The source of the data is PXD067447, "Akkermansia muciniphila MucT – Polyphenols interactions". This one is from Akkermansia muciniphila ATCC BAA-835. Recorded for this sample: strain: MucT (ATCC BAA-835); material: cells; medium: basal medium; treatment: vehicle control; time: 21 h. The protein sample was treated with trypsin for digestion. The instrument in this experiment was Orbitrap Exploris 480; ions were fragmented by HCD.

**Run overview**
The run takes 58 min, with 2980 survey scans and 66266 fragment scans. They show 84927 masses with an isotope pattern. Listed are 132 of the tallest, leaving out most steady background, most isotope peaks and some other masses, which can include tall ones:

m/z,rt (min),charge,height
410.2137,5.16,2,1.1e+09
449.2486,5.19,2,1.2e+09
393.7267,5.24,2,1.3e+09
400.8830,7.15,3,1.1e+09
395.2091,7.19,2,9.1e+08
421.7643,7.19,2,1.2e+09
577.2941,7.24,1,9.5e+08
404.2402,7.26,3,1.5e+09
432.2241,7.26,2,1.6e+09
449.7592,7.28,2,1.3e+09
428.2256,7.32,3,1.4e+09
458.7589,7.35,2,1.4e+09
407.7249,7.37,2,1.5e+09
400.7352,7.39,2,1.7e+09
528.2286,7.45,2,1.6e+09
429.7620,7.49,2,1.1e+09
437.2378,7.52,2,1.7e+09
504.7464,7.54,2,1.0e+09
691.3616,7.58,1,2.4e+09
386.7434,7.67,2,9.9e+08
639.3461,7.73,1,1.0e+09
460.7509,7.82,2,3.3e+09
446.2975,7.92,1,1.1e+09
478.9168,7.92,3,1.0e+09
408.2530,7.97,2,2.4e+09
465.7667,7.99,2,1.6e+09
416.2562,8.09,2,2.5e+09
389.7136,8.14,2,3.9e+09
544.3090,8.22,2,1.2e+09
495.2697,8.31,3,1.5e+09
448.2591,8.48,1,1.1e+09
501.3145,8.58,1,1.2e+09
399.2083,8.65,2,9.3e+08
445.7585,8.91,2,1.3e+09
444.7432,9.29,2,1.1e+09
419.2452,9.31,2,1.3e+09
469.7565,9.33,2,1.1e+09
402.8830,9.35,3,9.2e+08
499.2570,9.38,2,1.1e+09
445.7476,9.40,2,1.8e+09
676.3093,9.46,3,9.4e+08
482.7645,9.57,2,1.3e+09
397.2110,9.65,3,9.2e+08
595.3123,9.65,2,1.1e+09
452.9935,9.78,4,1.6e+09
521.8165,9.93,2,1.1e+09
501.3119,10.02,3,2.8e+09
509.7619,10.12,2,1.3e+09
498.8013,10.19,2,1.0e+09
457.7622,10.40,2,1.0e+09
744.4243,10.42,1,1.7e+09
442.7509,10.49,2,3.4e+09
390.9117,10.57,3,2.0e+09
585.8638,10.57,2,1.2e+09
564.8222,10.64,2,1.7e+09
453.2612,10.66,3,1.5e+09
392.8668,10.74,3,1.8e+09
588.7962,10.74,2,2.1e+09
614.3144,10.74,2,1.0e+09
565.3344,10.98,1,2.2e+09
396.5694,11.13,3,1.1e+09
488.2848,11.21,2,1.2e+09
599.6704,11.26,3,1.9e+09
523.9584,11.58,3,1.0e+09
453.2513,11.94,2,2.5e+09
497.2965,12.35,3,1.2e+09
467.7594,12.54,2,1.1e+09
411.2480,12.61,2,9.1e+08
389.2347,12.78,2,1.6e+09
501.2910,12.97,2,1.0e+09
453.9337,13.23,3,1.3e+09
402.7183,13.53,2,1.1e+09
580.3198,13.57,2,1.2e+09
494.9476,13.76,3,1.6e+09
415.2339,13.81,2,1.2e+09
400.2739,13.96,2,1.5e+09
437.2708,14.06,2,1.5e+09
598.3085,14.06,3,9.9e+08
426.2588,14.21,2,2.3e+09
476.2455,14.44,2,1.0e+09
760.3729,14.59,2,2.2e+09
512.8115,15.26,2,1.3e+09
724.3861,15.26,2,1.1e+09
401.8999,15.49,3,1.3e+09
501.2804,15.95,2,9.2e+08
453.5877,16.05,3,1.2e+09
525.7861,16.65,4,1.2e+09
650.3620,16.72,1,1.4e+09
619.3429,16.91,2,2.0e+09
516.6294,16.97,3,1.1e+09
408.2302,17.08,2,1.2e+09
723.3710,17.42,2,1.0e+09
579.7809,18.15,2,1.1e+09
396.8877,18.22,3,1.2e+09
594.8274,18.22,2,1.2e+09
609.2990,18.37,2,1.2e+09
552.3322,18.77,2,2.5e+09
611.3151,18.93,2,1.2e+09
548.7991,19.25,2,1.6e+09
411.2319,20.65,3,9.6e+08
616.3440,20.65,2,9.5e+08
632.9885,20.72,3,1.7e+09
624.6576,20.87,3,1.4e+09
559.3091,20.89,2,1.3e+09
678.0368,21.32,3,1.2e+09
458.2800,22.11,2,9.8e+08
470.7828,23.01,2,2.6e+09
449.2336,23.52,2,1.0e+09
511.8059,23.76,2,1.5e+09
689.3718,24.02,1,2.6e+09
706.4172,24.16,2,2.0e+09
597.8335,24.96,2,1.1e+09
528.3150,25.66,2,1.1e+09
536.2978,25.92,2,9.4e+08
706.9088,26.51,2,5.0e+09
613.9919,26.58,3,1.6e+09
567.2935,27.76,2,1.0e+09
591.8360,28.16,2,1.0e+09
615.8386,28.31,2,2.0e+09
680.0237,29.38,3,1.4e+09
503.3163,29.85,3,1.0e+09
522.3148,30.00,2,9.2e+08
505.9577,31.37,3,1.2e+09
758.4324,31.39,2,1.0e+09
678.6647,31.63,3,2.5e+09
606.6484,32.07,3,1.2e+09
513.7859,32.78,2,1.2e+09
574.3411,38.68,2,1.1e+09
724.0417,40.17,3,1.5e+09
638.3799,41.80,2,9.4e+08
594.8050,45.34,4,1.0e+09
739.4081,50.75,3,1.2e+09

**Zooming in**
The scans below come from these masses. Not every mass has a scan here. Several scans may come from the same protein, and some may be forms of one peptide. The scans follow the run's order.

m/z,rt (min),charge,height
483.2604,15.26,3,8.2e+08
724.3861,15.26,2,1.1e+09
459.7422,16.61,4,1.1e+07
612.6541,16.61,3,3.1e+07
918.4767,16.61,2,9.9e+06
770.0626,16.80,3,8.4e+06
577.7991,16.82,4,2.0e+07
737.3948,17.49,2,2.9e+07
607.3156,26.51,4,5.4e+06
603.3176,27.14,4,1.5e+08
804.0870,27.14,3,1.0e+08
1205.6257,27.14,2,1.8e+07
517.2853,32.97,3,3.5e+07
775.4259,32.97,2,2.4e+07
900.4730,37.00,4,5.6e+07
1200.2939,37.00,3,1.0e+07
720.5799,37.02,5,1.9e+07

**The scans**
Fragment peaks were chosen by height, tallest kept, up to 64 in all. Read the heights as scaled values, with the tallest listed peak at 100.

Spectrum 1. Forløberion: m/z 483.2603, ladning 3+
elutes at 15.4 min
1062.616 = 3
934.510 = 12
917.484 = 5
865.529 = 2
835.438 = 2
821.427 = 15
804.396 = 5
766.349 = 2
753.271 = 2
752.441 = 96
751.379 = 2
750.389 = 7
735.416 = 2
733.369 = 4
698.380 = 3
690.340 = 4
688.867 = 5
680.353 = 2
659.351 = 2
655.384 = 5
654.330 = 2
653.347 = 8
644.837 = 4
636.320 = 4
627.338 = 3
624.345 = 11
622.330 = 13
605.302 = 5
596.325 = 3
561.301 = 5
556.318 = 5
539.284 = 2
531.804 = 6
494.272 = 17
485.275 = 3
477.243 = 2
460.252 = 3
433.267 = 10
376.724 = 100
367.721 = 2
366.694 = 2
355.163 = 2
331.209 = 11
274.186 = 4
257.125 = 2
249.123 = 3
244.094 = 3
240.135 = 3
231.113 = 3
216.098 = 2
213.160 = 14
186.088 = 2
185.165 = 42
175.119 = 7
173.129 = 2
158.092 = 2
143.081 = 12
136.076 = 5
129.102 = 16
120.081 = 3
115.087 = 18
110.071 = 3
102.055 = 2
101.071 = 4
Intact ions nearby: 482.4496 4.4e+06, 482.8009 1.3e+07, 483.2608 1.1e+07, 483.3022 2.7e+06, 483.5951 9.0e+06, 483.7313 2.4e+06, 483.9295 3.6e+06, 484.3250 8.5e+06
Identified fragments: {"y1": 175.119, "y2": 274.186, "y3": 331.209, "y4": 494.272, "y5": 622.330, "y6": 750.389, "y7": 821.427, "y8": 934.510, "y9": 1062.616, "y9^2": 531.804, "y10^2": 596.325, "y11^2": 653.347, "y12^2": 688.867, "b2": 143.081, "b3": 257.125, "b6": 627.338, "b7": 698.380, "y1-17": 158.092, "y4-17": 477.243, "y5-17": 605.302, "y6-17": 733.369, "y7-17": 804.396, "y8-17": 917.484, "y11-17^2": 644.837, "y12-17^2": 680.353, "b5-17^2": 249.123, "a2": 115.087, "NEKL internal": 485.275, "Q immonium": 101.071, "E immonium": 102.055, "Y immonium": 136.076}
Candidate: AANEKLAQQYGVR, firm, 99%
Protein: Thioredoxin domain (Amuc_0147, B2ULU7)

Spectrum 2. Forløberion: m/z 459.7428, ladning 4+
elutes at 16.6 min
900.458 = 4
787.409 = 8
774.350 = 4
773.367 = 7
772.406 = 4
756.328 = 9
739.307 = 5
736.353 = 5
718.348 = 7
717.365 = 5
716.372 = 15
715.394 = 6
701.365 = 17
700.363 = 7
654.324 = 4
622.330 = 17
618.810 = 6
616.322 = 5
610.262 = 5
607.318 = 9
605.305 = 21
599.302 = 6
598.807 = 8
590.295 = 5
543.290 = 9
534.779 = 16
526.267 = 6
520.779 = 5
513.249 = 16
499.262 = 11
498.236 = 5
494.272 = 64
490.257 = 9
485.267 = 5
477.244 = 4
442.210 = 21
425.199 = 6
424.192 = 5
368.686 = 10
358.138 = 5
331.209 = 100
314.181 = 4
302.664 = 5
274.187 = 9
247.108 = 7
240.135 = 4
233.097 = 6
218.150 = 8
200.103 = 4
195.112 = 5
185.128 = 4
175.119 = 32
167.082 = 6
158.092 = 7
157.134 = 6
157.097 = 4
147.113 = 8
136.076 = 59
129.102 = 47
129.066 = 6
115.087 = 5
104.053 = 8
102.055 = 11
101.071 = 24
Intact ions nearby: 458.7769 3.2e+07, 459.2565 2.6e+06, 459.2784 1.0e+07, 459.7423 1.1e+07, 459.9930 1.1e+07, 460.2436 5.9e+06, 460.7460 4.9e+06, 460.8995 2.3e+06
Relative to scan 1, this peptide measures about 388.18 Da heavier. Shared peaks include that scan's y1, y2, y3, y4 and y5.
Identified fragments: {"y1": 175.119, "y2": 274.187, "y3": 331.209, "y4": 494.272, "y5": 622.330, "b7": 774.350, "y1-17": 158.092, "y3-17": 314.181, "y4-17": 477.244, "y5-17": 605.305, "b4-18": 442.210, "b5-18": 513.249, "b7-18": 756.328, "b9-18^2": 499.262, "b10-18^2": 534.779, "b11-18^2": 598.807, "b11-17^2": 599.302, "b14-17^2": 773.367, "a1": 102.055, "a2": 233.097, "GV-28 internal": 129.102, "GV internal": 157.097, "LA-28 internal": 157.134, "LA internal": 185.128, "AQ internal": 200.103, "Q immonium": 101.071, "M immonium": 104.053, "Y immonium": 136.076}
Candidate: EMKAANEKLAQQYGVR, good, 90%
Protein: Thioredoxin domain (Amuc_0147, B2ULU7)

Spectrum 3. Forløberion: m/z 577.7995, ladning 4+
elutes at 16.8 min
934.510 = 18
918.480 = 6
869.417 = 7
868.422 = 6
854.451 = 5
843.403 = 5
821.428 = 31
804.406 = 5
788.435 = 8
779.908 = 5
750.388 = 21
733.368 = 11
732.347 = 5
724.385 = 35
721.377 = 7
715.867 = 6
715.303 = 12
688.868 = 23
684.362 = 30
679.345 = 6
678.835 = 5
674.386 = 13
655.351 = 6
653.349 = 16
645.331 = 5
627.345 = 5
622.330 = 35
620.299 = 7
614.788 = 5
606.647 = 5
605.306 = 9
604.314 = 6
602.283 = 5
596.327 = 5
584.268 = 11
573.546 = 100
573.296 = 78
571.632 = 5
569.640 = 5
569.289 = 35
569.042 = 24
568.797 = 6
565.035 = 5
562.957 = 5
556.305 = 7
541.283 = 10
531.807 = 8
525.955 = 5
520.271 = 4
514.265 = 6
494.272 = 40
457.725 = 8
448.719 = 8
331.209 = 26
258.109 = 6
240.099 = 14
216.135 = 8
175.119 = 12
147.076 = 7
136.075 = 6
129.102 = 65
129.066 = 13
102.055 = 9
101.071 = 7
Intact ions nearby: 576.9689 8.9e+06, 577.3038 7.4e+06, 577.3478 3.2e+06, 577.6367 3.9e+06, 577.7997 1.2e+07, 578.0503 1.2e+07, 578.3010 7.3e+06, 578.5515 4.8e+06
Against scan 2, this peptide measures about 472.23 Da heavier. The peaks in common include that scan's y1, y3, y4 and y5.
Identified fragments: {"y1": 175.119, "y3": 331.209, "y4": 494.272, "y5": 622.330, "y6": 750.388, "y7": 821.428, "y8": 934.510, "y9^2": 531.807, "y10^2": 596.327, "y11^2": 653.349, "y12^2": 688.868, "y13^2": 724.385, "y14^2": 788.435, "y14^3": 525.955, "y15^3": 569.640, "y16^2": 918.480, "y17^3": 655.351, "y18^3": 684.362, "b2": 258.109, "b5": 602.283, "b14^3": 520.271, "b15^3": 562.957, "y5-17": 605.306, "y6-17": 733.368, "y7-17": 804.406, "y13-17^2": 715.867, "b2-18": 240.099, "b5-18": 584.268, "b6-18": 715.303, "b7-18": 843.403, "b8-18^2": 457.725, "b11-18^2": 614.788, "b12-18^2": 678.835, "a1": 102.055, "precursor-18^4": 573.296, "precursor-17^4": 573.546, "SK internal": 216.135, "Q immonium": 101.071, "Y immonium": 136.075}
Candidate: EQSKEMKAANEKLAQQYGVR, firm, 99%
Protein: Thioredoxin domain (Amuc_0147, B2ULU7)

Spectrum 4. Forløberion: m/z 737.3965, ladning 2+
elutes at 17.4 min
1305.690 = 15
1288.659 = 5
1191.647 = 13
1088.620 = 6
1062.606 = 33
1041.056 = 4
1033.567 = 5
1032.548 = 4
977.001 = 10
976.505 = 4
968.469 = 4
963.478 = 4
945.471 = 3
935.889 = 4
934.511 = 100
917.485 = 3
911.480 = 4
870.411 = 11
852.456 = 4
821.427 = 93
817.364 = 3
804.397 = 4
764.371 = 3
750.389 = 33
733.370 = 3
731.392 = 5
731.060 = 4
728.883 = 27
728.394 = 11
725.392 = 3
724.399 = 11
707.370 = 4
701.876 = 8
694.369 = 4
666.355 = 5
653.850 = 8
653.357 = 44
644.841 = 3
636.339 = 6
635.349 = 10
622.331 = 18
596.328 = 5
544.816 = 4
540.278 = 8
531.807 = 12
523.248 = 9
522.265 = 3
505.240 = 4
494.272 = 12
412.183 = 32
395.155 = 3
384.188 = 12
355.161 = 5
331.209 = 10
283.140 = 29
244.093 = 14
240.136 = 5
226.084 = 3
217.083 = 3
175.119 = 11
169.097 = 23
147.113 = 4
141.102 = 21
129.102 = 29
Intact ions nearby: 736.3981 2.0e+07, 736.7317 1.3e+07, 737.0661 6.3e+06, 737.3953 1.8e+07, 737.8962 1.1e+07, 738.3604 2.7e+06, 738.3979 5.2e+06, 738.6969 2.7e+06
Relative to scan 1, this peptide measures about 26.02 Da heavier. Recurring here: scan 1's y4, y5, y6, y7, y8, y9, y9^2 and y10^2. Shifted by that mass: that scan's b2 to 169.097, b3 to 283.140, b6 to 653.357, b7 to 724.399.
Identified fragments: {"y1": 175.119, "y3": 331.209, "y4": 494.272, "y5": 622.331, "y6": 750.389, "y7": 821.427, "y8": 934.511, "y9": 1062.606, "y9^2": 531.807, "y10": 1191.647, "y10^2": 596.328, "y11": 1305.690, "b2": 169.097, "b3": 283.140, "b4": 412.183, "b5": 540.278, "b6": 653.357, "b7": 724.399, "b8": 852.456, "y7-17": 804.397, "y8-17": 917.485, "y11-17": 1288.659, "y11-17^2": 644.841, "b4-17": 395.155, "b5-18": 522.265, "b5-17": 523.248, "b6-18": 635.349, "b6-17": 636.339, "b7-17": 707.370, "a2": 141.102, "a4": 384.188, "precursor-18^2": 728.394, "precursor-17^2": 728.883, "NE-18 internal": 226.084, "NE internal": 244.093}
Candidate: [Delta:H(2)C(2)]-AANEKLAQQYGVR, fair, 70%
Protein: Thioredoxin domain (Amuc_0147, B2ULU7), if the peptide is right

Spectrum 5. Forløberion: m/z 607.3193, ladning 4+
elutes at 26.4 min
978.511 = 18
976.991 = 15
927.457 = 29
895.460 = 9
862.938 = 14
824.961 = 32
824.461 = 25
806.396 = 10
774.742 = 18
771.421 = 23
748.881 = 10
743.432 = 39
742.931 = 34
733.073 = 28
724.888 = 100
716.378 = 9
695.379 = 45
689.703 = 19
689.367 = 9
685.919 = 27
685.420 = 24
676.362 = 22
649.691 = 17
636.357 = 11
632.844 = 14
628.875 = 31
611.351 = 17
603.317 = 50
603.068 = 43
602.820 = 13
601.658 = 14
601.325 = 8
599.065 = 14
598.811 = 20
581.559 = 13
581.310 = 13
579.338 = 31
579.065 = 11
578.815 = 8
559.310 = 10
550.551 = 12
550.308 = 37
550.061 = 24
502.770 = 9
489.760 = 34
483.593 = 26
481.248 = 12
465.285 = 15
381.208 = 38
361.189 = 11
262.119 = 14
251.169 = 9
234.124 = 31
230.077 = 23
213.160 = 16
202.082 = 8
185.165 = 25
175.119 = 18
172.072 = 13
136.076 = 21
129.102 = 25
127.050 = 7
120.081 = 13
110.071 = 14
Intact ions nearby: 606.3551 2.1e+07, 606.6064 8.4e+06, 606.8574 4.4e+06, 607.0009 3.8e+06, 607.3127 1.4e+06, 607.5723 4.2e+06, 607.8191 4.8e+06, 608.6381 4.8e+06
Identified fragments: {"y12^2": 748.881, "y13^2": 806.396, "y14^2": 862.938, "y15^2": 927.457, "y16^2": 976.991, "y17^3": 689.367, "b2": 262.119, "b3": 361.189, "y1-18": 129.102, "y15-64^2": 895.460, "a2": 234.124, "precursor-18^4": 602.820, "precursor-17^4": 603.068, "F immonium": 120.081, "Y immonium": 136.076, "precursor-17^4 isotope": 603.317, "y17^3 isotope": 689.703}
Candidate: NFVLVELDYPRGKEQSKEM[Oxidation]K, good, 90%
Protein: Thioredoxin domain (Amuc_0147, B2ULU7)

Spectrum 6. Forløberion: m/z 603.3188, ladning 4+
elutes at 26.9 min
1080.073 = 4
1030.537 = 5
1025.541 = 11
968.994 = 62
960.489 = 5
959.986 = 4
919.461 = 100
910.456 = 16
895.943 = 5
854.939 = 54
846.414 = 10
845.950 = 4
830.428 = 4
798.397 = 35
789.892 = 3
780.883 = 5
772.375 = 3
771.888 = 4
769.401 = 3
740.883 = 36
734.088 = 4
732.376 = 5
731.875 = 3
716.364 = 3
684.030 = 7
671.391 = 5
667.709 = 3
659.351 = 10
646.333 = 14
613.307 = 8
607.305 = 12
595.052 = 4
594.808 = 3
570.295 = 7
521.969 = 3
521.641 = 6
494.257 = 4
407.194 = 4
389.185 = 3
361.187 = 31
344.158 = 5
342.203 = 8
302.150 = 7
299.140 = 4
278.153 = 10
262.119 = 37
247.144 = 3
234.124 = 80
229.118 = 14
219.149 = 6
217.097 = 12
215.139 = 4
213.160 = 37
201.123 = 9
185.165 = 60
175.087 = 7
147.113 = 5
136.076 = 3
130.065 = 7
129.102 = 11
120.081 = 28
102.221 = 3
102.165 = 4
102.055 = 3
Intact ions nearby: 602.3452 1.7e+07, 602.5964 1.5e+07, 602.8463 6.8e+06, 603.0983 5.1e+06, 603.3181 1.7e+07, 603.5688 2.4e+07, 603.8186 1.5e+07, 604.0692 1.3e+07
Against scan 5, this peptide measures about 16.00 Da lighter. Recurring here: scan 5's b2 and b3. Shifted by that mass, divided by the ion's charge: scan 5's y12^2 to 740.883, y13^2 to 798.397, y14^2 to 854.939, y15^2 to 919.461, y16^2 to 968.994.
Identified fragments: {"y1": 147.113, "y2": 278.153, "y3": 407.194, "y11^2": 659.351, "y12^2": 740.883, "y12^3": 494.257, "y13^2": 798.397, "y14^2": 854.939, "y14^3": 570.295, "y15^2": 919.461, "y15^3": 613.307, "y16^2": 968.994, "y16^3": 646.333, "y17^2": 1025.541, "y17^3": 684.030, "b2": 262.119, "b3": 361.187, "y1-18": 129.102, "y3-18": 389.185, "y6-18": 732.376, "y12-18^2": 731.875, "y15-18^2": 910.456, "y16-18^2": 959.986, "y16-17^2": 960.489, "b3-17": 344.158, "a2": 234.124, "VL-28 internal": 185.165, "VE-28 internal": 201.123, "VL internal": 213.160, "FV-28 internal": 219.149, "VE internal": 229.118, "FV internal": 247.144, "LVE internal": 342.203, "E immonium": 102.055, "F immonium": 120.081, "Y immonium": 136.076}
Candidate: NFVLVELDYPRGKEQSKEMK, firm, 99%
Protein: Thioredoxin domain (Amuc_0147, B2ULU7)

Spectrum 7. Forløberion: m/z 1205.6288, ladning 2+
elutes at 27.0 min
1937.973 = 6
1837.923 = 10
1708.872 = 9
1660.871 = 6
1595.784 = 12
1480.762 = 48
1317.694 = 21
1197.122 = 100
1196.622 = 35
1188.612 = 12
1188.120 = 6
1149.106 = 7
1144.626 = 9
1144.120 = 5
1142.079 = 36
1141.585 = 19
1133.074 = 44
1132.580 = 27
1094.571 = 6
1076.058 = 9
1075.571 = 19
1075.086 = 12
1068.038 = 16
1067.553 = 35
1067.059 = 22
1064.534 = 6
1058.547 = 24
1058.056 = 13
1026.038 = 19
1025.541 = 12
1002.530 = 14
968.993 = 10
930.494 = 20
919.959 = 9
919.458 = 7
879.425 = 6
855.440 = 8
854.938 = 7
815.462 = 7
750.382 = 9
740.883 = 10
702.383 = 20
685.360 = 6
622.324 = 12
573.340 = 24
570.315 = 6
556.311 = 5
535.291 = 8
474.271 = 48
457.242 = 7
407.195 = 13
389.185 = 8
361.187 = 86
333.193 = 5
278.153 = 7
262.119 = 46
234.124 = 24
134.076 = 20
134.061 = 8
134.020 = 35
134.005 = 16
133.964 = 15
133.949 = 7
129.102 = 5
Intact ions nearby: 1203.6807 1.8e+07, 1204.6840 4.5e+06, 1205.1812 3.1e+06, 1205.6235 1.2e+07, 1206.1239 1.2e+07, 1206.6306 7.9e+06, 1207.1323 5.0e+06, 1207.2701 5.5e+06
The same neutral mass as scan 6, at another charge and at about the same time. The peaks in common include that scan's b3, y2, y3, y12^2, y14^2, y15^2, y16^2 and y17^2.
Identified fragments: {"y2": 278.153, "y3": 407.195, "y4": 535.291, "y5": 622.324, "y6": 750.382, "y7": 879.425, "y9": 1064.534, "y11": 1317.694, "y12": 1480.762, "y12^2": 740.883, "y13": 1595.784, "y14": 1708.872, "y14^2": 854.938, "y15": 1837.923, "y15^2": 919.458, "y16^2": 968.993, "y17^2": 1025.541, "b2": 262.119, "b3": 361.187, "b4": 474.271, "b5": 573.340, "b6": 702.383, "b7": 815.462, "b8": 930.494, "b14": 1660.871, "b17^2": 1002.530, "b18^2": 1067.059, "b19^2": 1132.580, "y1-18": 129.102, "y3-18": 389.185, "b4-17": 457.242, "b5-17": 556.311, "b6-17": 685.360, "b18-18^2": 1058.056, "b18-17^2": 1058.547, "a2": 234.124, "a3": 333.193, "precursor-18^2": 1196.622, "precursor-17^2": 1197.122, "y14^2 isotope": 855.440, "y15^2 isotope": 919.959, "y17^2 isotope": 1026.038, "b18^2 isotope": 1067.553, "b19^2 isotope": 1133.074}
Candidate: NFVLVELDYPRGKEQSKEMK, firm, 99%
Protein: Thioredoxin domain (Amuc_0147, B2ULU7)

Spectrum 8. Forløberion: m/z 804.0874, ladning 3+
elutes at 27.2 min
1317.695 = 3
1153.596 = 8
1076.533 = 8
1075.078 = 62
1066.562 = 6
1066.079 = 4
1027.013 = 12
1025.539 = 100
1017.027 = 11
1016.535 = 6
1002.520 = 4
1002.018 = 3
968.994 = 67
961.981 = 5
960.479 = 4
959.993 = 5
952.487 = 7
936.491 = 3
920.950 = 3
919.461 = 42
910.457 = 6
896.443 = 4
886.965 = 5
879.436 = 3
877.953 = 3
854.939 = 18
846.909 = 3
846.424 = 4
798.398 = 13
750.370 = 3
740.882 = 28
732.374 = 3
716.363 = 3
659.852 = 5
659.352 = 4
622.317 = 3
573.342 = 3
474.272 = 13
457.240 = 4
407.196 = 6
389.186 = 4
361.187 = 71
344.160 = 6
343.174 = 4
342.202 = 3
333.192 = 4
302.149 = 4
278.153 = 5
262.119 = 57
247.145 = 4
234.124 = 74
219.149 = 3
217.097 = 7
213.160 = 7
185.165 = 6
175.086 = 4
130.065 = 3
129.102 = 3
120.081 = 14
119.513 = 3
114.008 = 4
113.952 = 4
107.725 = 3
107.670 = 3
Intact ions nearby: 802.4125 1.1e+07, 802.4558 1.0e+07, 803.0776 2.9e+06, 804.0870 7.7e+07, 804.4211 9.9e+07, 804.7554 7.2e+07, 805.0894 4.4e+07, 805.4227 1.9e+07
The same neutral mass as scan 7, at another charge and at about the same time. Shared peaks include that scan's y3, y5, y11, y12^2, y14^2, y15^2, y16^2 and y17^2.
Identified fragments: {"y2": 278.153, "y3": 407.196, "y5": 622.317, "y11": 1317.695, "y11^2": 659.352, "y12^2": 740.882, "y13^2": 798.398, "y14^2": 854.939, "y15^2": 919.461, "y16^2": 968.994, "y17^2": 1025.539, "y18^2": 1075.078, "b2": 262.119, "b3": 361.187, "b4": 474.272, "b5": 573.342, "y1-18": 129.102, "y3-18": 389.186, "y6-18": 732.374, "y14-17^2": 846.424, "y15-18^2": 910.457, "y16-18^2": 959.993, "y16-17^2": 960.479, "y17-18^2": 1016.535, "y17-17^2": 1017.027, "y18-17^2": 1066.562, "b3-18": 343.174, "b3-17": 344.160, "b4-17": 457.240, "b9-17": 1076.533, "a2": 234.124, "a3": 333.192, "VL-28 internal": 185.165, "VL internal": 213.160, "FV-28 internal": 219.149, "FV internal": 247.145, "LVE internal": 342.202, "F immonium": 120.081, "y11^2 isotope": 659.852}
Candidate: NFVLVELDYPRGKEQSKEMK, firm, 99%
Protein: Thioredoxin domain (Amuc_0147, B2ULU7)

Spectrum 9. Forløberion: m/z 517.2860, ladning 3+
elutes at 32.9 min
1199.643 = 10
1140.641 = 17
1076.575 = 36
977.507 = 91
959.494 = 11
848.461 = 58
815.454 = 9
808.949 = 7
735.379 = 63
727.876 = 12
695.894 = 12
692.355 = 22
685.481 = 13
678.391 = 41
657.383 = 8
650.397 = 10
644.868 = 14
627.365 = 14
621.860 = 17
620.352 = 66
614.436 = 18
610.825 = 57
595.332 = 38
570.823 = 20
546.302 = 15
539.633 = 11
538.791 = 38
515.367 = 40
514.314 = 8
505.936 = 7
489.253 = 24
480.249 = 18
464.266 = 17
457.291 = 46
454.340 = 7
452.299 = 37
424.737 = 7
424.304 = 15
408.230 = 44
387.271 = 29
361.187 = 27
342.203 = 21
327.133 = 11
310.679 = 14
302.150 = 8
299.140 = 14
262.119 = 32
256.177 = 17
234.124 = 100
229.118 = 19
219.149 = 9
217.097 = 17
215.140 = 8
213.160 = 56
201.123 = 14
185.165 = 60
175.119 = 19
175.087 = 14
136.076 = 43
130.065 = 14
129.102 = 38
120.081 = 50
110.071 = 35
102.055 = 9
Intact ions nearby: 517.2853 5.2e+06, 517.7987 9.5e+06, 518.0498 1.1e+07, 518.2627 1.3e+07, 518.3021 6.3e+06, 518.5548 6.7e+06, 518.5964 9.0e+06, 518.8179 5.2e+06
Against scan 8, this peptide measures about 860.40 Da lighter. Recurring here: scan 8's b2 and b3. Shifted by that mass, divided by the ion's charge: that scan's y11 to 457.291 (y4 here), y12^2 to 310.679 (y5^2 here), y14^2 to 424.737 (y7^2 here), y15^2 to 489.253 (y8^2 here), y16^2 to 538.791 (y9^2 here).
Identified fragments: {"y4": 457.291, "y5": 620.352, "y5^2": 310.679, "y6": 735.379, "y7": 848.461, "y7^2": 424.737, "y8": 977.507, "y8^2": 489.253, "y9": 1076.575, "y9^2": 538.791, "y10^2": 595.332, "y11^2": 644.868, "b2": 262.119, "b3": 361.187, "y1-18": 129.102, "y8-18": 959.494, "y8-18^2": 480.249, "a2": 234.124, "VL-28 internal": 185.165, "VE-28 internal": 201.123, "VL internal": 213.160, "VE internal": 229.118, "LVE internal": 342.203, "E immonium": 102.055, "F immonium": 120.081, "Y immonium": 136.076}
Candidate: NFVLVELDYPRGK, firm, 99%
Protein: Thioredoxin domain (Amuc_0147, B2ULU7)
Probably mixed in: RVPVPEHIYEYAVKLVR, 4+, precursor 517.80. Ions: y1 175.119, b2 256.177, y3 387.271, b4 452.299, y4 515.367, y5 614.436, b6 678.391, b7 815.454, y9 1140.641

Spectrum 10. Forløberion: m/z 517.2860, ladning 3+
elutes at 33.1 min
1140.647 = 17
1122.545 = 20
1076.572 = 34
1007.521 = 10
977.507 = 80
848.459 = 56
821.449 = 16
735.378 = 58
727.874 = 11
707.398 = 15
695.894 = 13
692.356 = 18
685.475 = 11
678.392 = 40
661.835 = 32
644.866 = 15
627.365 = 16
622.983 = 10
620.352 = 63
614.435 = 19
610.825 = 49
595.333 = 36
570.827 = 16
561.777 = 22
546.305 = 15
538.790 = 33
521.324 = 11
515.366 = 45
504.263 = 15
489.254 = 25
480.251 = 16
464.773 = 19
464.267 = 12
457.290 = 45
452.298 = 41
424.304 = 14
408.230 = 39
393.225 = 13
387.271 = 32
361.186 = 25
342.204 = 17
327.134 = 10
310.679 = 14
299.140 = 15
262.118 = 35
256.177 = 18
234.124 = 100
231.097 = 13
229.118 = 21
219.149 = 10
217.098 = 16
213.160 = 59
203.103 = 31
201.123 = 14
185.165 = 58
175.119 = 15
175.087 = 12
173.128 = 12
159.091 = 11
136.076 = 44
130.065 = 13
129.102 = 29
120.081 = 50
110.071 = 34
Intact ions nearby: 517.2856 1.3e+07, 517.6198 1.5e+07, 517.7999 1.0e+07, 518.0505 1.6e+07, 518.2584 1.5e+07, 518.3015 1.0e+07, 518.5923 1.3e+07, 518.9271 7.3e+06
Same precursor as scan 9 and at about the same time. The peaks in common include that scan's y6, y7, y8, y8^2, y9, y9^2, y10^2 and y11^2.
Identified fragments: {"y4": 457.290, "y5": 620.352, "y5^2": 310.679, "y6": 735.378, "y7": 848.459, "y8": 977.507, "y8^2": 489.254, "y9": 1076.572, "y9^2": 538.790, "y10^2": 595.333, "y11^2": 644.866, "b2": 262.118, "b3": 361.186, "y1-18": 129.102, "y8-18^2": 480.251, "a2": 234.124, "VL-28 internal": 185.165, "VE-28 internal": 201.123, "VL internal": 213.160, "VE internal": 229.118, "LVE internal": 342.204, "F immonium": 120.081, "Y immonium": 136.076}
Candidate: NFVLVELDYPRGK, firm, 99%
Protein: Thioredoxin domain (Amuc_0147, B2ULU7)
Probably mixed in: RVPVPEHIYEYAVKLVR, 4+, precursor 517.80. Ions: y1 175.119, b2 256.177, y3 387.271, b4 452.298, y4 515.366, y5 614.435, b6 678.392, y6 685.475, y9 1140.647

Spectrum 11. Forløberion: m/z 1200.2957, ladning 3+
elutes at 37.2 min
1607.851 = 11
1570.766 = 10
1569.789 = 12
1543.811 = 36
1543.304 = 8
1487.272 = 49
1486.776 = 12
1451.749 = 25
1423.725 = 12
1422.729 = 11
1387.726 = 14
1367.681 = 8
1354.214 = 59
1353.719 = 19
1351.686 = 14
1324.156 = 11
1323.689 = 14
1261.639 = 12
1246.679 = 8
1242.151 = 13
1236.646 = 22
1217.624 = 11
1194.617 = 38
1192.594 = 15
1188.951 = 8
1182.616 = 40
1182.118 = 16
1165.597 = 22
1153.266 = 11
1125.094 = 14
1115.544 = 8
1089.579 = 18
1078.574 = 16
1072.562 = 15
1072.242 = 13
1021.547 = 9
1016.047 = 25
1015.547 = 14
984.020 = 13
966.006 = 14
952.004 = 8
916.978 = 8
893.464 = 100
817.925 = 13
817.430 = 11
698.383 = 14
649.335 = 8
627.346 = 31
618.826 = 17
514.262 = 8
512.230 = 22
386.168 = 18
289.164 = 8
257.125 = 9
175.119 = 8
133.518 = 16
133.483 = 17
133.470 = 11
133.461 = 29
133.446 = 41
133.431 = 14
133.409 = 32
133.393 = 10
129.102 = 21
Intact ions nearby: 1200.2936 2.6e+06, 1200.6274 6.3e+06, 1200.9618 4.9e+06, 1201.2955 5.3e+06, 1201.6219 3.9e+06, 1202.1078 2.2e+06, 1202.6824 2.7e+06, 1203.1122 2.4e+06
Relative to scan 1, the neutral mass is about 2151.11 Da heavier. Recurring here: scan 1's b3, b6, b7 and y1.
Identified fragments: {"y1": 175.119, "y3": 289.164, "y7": 649.335, "y9": 893.464, "y10": 1021.547, "y11": 1078.574, "y12": 1165.597, "y13": 1236.646, "y13^2": 618.826, "y14": 1351.686, "y15": 1422.729, "y16": 1569.789, "y30^2": 1543.304, "b3": 257.125, "b4": 386.168, "b5": 514.262, "b6": 627.346, "b7": 698.383, "b14": 1486.776, "b15^2": 817.430, "b18^2": 966.006, "b19^2": 1015.547, "b22^2": 1182.118, "b23^2": 1217.624, "b26^2": 1353.719, "precursor-17^3": 1194.617, "b15^2 isotope": 817.925, "b19^2 isotope": 1016.047, "b22^2 isotope": 1182.616, "b26^2 isotope": 1354.214, "y15 isotope": 1423.725}
Candidate: AANEKLAQQYGVRGFPTVVFADASGKPFGGFVGGR, firm, 99%
Protein: Thioredoxin domain (Amuc_0147, B2ULU7)

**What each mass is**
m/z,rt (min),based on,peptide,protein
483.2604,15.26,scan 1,AANEKLAQQYGVR,Thioredoxin domain (B2ULU7)
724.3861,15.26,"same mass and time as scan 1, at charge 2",AANEKLAQQYGVR,Thioredoxin domain (B2ULU7)
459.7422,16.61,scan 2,EMKAANEKLAQQYGVR,Thioredoxin domain (B2ULU7)
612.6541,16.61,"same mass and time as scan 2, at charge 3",EMKAANEKLAQQYGVR,Thioredoxin domain (B2ULU7)
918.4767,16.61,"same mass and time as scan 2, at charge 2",EMKAANEKLAQQYGVR,Thioredoxin domain (B2ULU7)
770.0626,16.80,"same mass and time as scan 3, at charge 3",EQSKEMKAANEKLAQQYGVR,Thioredoxin domain (B2ULU7)
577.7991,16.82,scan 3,EQSKEMKAANEKLAQQYGVR,Thioredoxin domain (B2ULU7)
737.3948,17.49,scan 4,[Delta:H(2)C(2)]-AANEKLAQQYGVR (uncertain),"Thioredoxin domain (B2ULU7), if the peptide is right"
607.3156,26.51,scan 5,NFVLVELDYPRGKEQSKEM[Oxidation]K,Thioredoxin domain (B2ULU7)
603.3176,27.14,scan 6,NFVLVELDYPRGKEQSKEMK,Thioredoxin domain (B2ULU7)
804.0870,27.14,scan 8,NFVLVELDYPRGKEQSKEMK,Thioredoxin domain (B2ULU7)
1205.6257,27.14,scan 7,NFVLVELDYPRGKEQSKEMK,Thioredoxin domain (B2ULU7)
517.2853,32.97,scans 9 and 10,NFVLVELDYPRGK,Thioredoxin domain (B2ULU7)
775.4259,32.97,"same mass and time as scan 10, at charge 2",NFVLVELDYPRGK,Thioredoxin domain (B2ULU7)
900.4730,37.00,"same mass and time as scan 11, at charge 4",AANEKLAQQYGVRGFPTVVFADASGKPFGGFVGGR,Thioredoxin domain (B2ULU7)
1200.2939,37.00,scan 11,AANEKLAQQYGVRGFPTVVFADASGKPFGGFVGGR,Thioredoxin domain (B2ULU7)
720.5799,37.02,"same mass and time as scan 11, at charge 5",AANEKLAQQYGVRGFPTVVFADASGKPFGGFVGGR,Thioredoxin domain (B2ULU7)

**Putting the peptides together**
- Scans 1, 2, 3, 5, 6, 7, 8, 9, 10 and 11: 6 peptides of Thioredoxin domain (Amuc_0147, B2ULU7). These scans cover residues 74-128 of its 321 residues. Scan 4 may belong here too.